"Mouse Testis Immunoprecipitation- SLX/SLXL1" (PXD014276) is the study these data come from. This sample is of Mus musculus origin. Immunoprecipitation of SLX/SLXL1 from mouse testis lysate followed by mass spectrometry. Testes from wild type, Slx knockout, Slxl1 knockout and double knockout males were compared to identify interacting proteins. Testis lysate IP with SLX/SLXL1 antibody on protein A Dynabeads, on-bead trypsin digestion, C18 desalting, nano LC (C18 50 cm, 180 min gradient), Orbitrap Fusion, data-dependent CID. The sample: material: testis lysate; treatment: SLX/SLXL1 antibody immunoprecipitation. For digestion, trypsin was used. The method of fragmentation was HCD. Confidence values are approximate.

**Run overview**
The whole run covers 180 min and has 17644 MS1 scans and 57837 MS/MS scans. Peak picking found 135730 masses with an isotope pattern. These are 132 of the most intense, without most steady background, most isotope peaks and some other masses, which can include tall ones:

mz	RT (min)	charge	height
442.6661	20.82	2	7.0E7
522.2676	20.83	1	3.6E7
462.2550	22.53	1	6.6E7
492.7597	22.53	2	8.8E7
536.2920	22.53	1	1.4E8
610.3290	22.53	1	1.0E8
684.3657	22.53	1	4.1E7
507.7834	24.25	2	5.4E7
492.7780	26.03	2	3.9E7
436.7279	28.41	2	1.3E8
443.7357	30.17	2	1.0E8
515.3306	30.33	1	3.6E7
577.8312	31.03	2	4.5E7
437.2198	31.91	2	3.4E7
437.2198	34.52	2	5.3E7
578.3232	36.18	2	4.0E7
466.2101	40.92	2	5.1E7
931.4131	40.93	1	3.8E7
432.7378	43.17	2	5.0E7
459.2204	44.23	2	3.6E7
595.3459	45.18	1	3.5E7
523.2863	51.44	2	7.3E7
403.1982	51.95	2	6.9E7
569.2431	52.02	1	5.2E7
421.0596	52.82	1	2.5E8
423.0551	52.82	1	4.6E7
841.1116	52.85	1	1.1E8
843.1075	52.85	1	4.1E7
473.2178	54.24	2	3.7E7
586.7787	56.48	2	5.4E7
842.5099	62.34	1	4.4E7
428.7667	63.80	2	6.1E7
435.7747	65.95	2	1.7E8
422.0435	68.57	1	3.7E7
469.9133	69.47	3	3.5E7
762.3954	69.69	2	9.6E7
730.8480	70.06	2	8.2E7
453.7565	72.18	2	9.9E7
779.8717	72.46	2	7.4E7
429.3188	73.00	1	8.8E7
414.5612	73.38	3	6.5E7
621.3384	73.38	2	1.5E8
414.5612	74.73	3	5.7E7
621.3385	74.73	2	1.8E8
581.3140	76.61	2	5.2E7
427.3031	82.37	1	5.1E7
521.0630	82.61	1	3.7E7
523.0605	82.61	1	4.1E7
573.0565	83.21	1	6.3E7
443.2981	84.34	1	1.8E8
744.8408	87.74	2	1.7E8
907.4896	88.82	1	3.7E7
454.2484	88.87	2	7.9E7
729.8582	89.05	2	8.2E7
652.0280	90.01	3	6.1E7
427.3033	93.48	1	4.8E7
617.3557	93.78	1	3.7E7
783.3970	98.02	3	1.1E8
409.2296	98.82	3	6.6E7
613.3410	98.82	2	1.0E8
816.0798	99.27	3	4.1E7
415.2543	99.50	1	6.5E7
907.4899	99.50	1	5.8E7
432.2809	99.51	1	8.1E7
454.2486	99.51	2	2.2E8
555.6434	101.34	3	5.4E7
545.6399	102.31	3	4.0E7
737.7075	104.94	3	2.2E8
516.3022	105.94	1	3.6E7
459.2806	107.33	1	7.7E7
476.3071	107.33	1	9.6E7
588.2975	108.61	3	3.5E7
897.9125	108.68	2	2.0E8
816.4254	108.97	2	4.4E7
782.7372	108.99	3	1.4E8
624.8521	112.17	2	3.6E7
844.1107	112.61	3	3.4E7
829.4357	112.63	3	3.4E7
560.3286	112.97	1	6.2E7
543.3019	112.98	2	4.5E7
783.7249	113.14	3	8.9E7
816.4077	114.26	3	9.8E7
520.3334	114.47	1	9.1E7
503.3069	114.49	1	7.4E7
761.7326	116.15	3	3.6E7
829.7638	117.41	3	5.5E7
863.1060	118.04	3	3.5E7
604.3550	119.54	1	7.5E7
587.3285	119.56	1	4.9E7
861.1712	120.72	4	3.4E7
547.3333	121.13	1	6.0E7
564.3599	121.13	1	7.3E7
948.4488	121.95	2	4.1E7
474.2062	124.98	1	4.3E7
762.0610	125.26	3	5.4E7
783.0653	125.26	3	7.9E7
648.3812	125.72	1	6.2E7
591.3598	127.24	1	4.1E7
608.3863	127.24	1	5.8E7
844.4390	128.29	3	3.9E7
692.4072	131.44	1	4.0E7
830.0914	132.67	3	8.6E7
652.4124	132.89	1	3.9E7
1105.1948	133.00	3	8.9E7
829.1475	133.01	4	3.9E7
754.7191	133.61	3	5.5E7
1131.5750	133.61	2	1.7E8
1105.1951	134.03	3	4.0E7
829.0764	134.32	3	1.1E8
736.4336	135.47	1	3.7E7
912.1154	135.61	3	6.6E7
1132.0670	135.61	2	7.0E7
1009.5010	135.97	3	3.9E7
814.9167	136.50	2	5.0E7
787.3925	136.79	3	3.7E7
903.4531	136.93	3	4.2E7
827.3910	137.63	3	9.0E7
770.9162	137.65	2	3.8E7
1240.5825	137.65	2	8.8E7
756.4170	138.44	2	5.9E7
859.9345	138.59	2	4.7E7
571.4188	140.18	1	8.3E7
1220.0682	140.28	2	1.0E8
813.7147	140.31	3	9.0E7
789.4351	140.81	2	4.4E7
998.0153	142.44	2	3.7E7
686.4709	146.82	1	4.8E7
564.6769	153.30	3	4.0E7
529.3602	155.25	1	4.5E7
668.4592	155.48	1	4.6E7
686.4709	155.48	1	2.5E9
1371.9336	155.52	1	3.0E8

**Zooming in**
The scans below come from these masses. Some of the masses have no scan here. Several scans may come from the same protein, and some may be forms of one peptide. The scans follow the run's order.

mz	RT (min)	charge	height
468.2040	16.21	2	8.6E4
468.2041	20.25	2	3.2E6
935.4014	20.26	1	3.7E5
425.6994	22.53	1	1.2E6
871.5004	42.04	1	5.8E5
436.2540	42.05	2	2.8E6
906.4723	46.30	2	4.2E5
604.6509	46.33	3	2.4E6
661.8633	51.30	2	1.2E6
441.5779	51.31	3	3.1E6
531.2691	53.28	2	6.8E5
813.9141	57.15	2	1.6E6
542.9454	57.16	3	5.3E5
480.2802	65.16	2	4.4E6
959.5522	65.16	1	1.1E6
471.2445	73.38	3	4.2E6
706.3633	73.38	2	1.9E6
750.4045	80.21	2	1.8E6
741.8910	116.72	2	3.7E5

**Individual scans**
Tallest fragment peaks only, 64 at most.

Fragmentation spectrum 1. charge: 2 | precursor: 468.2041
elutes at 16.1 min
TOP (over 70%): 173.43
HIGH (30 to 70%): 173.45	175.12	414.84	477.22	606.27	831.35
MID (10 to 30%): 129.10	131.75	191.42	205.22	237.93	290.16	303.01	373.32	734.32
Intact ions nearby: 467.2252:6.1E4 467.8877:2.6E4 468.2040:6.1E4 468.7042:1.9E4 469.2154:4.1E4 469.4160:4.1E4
Peptide: NSQEAC(cam)AR
ID confidence: 99%
Next best: nothing close
Ion assignments: 175.12 = y1+, 477.22 = y4+, 606.27 = y5+, 734.32 = y6+

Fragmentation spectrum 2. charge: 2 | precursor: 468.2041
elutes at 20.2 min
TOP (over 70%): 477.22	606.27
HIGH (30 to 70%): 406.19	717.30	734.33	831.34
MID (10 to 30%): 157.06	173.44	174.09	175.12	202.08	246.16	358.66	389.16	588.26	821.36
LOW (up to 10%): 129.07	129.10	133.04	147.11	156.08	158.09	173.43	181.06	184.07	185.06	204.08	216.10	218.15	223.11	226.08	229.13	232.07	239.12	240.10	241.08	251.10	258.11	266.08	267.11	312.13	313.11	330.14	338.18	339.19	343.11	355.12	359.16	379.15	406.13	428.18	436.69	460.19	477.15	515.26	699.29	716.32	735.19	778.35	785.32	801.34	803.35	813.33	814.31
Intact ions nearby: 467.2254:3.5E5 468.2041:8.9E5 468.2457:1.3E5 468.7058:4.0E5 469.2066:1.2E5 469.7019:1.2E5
The same precursor as scan 1, but 4 min later. Recurring here: scan 1's y1+, y4+, y5+ and y6+.
Peptide: NSQEAC(cam)AR
ID confidence: 99%
Next best: nothing close
Ion assignments: 133.04 = immonium C(cam), 158.09 = y1-NH3+, 174.09 = a2+, 175.12 = y1+, 184.07 = b2-H2O+, 185.06 = b2-NH3+, 202.08 = b2+, 204.08 = internal-AC(cam)-CO, 216.10 = internal-SQ, 229.13 = y2-NH3+, 232.07 = internal-AC(cam), 239.12 = y4++, 240.10 = internal-QE-H2O, 246.16 = y2+, 258.11 = internal-QE, 312.13 = b3-H2O+, 313.11 = b3-NH3+, 330.14 = b3+, 358.66 = y6-H2O++, 359.16 = y6-NH3++, 389.16 = y3-NH3+, 406.19 = y3+, 460.19 = y4-NH3+, 477.22 = y4+, 588.26 = y5-H2O+, 606.27 = y5+, 716.32 = y6-H2O+, 717.30 = y6-NH3+, 734.33 = y6+, 803.35 = y7-H2O+, 821.36 = y7+

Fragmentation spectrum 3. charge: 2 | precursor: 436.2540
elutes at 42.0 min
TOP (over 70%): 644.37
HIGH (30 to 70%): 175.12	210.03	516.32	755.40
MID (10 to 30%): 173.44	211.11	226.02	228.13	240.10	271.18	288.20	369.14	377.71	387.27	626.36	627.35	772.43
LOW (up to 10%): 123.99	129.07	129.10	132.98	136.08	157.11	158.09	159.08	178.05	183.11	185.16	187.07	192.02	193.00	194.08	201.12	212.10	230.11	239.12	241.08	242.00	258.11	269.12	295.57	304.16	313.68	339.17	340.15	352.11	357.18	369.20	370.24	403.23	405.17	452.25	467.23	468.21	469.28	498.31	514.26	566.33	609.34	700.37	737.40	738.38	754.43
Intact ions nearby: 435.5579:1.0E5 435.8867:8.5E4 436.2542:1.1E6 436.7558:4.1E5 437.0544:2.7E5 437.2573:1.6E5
Peptide: VQQEVLR
ID confidence: 99%
Next best: nothing close
Ion assignments: 157.11 = y1-H2O+, 158.09 = y1-NH3+, 175.12 = y1+, 211.11 = b2-NH3+, 228.13 = b2+, 230.11 = internal-QE-CO, 240.10 = internal-QE-H2O, 258.11 = internal-QE, 271.18 = y2-NH3+, 288.20 = y2+, 313.68 = y5-H2O++, 339.17 = b3-NH3+, 357.18 = internal-QEV, 370.24 = y3-NH3+, 377.71 = y6-H2O++, 387.27 = y3+, 467.23 = b4-H2O+, 468.21 = b4-NH3+, 498.31 = y4-H2O+, 516.32 = y4+, 626.36 = y5-H2O+, 627.35 = y5-NH3+, 644.37 = y5+, 754.43 = y6-H2O+, 755.40 = y6-NH3+, 772.43 = y6+

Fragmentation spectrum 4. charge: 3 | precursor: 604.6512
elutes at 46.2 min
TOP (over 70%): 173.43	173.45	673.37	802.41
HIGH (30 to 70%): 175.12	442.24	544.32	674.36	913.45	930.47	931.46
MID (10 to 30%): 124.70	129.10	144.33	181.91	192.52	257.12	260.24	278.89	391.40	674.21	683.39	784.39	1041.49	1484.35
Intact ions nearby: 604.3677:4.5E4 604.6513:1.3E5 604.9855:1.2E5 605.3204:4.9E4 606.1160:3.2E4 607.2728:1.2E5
Peptide: GKGQALQAQQEEQQLR
ID confidence: 90%
Next best: nothing close
Ion assignments: 175.12 = y1+, 442.24 = b5+, 544.32 = y4+, 673.37 = y5+, 683.39 = b7+, 784.39 = y6-H2O+, 802.41 = y6+, 913.45 = y7-NH3+, 930.47 = y7+

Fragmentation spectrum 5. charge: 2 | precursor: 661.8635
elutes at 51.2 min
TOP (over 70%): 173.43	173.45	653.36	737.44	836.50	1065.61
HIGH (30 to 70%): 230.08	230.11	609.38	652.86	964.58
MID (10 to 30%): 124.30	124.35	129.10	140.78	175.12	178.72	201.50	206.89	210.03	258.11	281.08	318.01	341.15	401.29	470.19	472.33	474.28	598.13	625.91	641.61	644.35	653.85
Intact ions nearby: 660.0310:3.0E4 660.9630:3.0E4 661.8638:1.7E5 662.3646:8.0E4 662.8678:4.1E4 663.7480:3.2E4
Peptide: QETQVQHALLR
ID confidence: 99%
Next best: nothing close
Ion assignments: 175.12 = y1+, 230.11 = a2+, 258.11 = b2+, 341.15 = b3-H2O+, 401.29 = y3+, 470.19 = b4-NH3+, 472.33 = y4+, 474.28 = y8-NH3++, 609.38 = y5+, 652.86 = p-H2O++, 653.36 = p-NH3++, 737.44 = y6+, 836.50 = y7+, 964.58 = y8+, 1065.61 = y9+

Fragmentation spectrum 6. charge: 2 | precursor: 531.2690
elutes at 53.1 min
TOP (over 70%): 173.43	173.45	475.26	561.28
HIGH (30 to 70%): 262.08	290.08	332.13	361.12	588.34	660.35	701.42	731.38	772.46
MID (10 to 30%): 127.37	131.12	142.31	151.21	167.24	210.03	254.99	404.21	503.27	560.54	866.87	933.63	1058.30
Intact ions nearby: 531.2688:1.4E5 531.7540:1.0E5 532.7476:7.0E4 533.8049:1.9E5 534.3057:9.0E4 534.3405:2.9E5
Peptide: C(cam)EALLAQEK
ID confidence: 99%
Next best: nothing close
Ion assignments: 262.08 = a2+, 290.08 = b2+, 361.12 = b3+, 404.21 = y3+, 475.26 = y4+, 588.34 = y5+, 701.42 = y6+, 772.46 = y7+

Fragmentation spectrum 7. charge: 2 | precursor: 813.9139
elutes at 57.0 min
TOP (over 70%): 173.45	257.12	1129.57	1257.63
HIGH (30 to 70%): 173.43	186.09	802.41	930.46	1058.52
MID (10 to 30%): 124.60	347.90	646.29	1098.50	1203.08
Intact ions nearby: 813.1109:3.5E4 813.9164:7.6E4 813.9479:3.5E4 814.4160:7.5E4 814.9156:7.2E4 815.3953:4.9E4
Against scan 4, this peptide measures about 185.12 Da lighter. Recurring here: scan 4's y6+ and y7+. Shifted by that mass: scan 4's b5+ to 257.12 (b3+ here).
Peptide: GQALQAQQEEQQLR
ID confidence: 99%
Next best: nothing close
Ion assignments: 186.09 = b2+, 257.12 = b3+, 802.41 = y6+, 930.46 = y7+, 1058.52 = y8+, 1129.57 = y9+, 1257.63 = y10+

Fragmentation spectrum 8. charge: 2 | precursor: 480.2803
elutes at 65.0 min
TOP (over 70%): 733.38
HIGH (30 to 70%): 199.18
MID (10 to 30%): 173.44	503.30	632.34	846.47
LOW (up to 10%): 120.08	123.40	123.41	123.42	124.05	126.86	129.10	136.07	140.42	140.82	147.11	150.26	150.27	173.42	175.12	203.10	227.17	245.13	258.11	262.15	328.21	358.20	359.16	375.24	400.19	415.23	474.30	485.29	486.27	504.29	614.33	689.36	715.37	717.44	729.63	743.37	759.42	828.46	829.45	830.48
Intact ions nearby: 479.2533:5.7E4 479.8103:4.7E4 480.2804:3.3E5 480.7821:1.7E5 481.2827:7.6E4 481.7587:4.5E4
Peptide: LLTEQLSR
ID confidence: 99%
Next best: nothing close
Ion assignments: 175.12 = y1+, 199.18 = a2+, 227.17 = b2+, 245.13 = y2-NH3+, 258.11 = internal-EQ, 262.15 = y2+, 359.16 = internal-TEQ, 375.24 = y3+, 415.23 = y7-NH3++, 485.29 = y4-H2O+, 486.27 = y4-NH3+, 503.30 = y4+, 614.33 = y5-H2O+, 632.34 = y5+, 715.37 = y6-H2O+, 733.38 = y6+, 828.46 = y7-H2O+, 829.45 = y7-NH3+, 846.47 = y7+

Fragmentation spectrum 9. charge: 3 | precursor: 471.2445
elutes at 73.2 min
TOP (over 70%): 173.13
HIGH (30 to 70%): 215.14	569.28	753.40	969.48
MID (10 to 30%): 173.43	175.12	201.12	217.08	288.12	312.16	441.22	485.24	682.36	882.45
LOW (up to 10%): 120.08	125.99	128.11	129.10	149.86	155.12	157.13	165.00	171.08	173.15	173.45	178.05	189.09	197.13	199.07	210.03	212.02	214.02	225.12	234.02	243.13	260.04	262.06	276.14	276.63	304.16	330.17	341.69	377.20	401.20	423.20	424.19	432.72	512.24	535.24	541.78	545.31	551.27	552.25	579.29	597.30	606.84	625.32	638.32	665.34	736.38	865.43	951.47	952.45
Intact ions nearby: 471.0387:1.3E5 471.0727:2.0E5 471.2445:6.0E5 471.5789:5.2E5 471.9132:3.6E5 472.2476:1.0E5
Peptide: SLELSEALQHER
ID confidence: 99%
Next best: nothing close
Ion assignments: 173.13 = a2+, 175.12 = y1+, 189.09 = internal-SE-CO, 199.07 = internal-SE-H2O, 201.12 = b2+, 215.14 = internal-LE-CO, 217.08 = internal-SE, 225.12 = internal-LE-H2O, 243.13 = internal-LE, 276.14 = y4-H2O++, 276.63 = y4-NH3++, 288.12 = internal-SEA, 304.16 = y2+, 312.16 = b3-H2O+, 330.17 = b3+, 341.69 = y5++, 377.20 = y6++, 401.20 = internal-LSEA, 424.19 = y3-NH3+, 432.72 = y7-H2O++, 441.22 = y3+, 485.24 = y8++, 541.78 = y9++, 551.27 = y4-H2O+, 552.25 = y4-NH3+, 569.28 = y4+, 597.30 = y10-H2O++, 665.34 = y5-NH3+, 682.36 = y5+, 736.38 = y6-NH3+, 753.40 = y6+, 865.43 = y7-NH3+, 882.45 = y7+, 951.47 = y8-H2O+, 952.45 = y8-NH3+, 969.48 = y8+

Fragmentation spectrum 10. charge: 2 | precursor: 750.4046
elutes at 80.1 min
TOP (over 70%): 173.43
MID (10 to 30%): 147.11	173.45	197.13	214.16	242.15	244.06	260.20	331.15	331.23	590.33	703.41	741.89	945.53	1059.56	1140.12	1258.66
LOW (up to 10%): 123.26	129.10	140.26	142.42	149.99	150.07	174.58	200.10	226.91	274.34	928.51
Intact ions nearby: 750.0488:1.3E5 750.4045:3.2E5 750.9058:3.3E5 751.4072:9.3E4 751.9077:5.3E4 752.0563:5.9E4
Peptide: QLAQNNQLC(cam)VALK
ID confidence: 99%
Next best: nothing close
Ion assignments: 129.10 = y1-H2O+, 147.11 = y1+, 200.10 = internal-AQ, 214.16 = a2+, 242.15 = b2+, 260.20 = y2+, 331.15 = internal-C(cam)VA, 331.23 = y3+, 590.33 = y5+, 703.41 = y6+, 741.89 = p-NH3++, 945.53 = y8+, 1059.56 = y9+, 1258.66 = y11+

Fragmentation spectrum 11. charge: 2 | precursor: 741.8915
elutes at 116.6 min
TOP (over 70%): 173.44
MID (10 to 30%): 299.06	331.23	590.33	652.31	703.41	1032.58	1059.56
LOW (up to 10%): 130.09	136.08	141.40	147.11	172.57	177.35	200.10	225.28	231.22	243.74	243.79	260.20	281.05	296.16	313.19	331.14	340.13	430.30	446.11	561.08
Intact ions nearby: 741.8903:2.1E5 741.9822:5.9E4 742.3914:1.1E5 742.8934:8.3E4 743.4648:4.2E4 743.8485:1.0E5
Against scan 10, this peptide measures about 17.03 Da lighter. Recurring here: that scan's y1+, y2+, y3+, y5+, y6+ and y9+.
Peptide: (pyro)-QLAQNNQLC(cam)VALK
ID confidence: 99%
Next best: nothing close
Ion assignments: 130.09 = y1-NH3+, 147.11 = y1+, 260.20 = y2+, 296.16 = b3+, 313.19 = internal-LAQ, 331.14 = internal-C(cam)VA, 331.23 = y3+, 430.30 = y4+, 590.33 = y5+, 652.31 = b6+, 703.41 = y6+, 1059.56 = y9+

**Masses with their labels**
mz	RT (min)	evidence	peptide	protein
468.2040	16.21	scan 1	NSQEAC(cam)AR	Pcnt
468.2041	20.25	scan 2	NSQEAC(cam)AR	Pcnt
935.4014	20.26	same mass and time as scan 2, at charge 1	NSQEAC(cam)AR	Pcnt
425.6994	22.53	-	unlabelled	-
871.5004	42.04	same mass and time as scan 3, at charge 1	VQQEVLR	Pcnt
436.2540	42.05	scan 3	VQQEVLR	Pcnt
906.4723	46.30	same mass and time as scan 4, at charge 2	GKGQALQAQQEEQQLR	Pcnt
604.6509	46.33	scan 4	GKGQALQAQQEEQQLR	Pcnt
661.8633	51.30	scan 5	QETQVQHALLR	Pcnt
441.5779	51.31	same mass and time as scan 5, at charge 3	QETQVQHALLR	Pcnt
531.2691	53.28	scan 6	C(cam)EALLAQEK	Pcnt
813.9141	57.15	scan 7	GQALQAQQEEQQLR	Pcnt
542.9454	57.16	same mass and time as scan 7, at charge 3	GQALQAQQEEQQLR	Pcnt
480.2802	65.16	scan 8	LLTEQLSR	Pcnt
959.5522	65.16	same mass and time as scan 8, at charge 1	LLTEQLSR	Pcnt
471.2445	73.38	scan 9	SLELSEALQHER	Pcnt
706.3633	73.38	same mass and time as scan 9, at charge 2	SLELSEALQHER	Pcnt
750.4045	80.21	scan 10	QLAQNNQLC(cam)VALK	Pcnt
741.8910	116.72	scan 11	(pyro)-QLAQNNQLC(cam)VALK	Pcnt

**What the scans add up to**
- Scans 1, 2, 3, 4, 5, 6, 7, 8, 9, 10 and 11: 9 peptides of Pericentrin (Pcnt, P48725). These scans cover residues 2271-2277, 2301-2316, 2338-2350, 2370-2378 and 2395-2433 of its 2898 residues.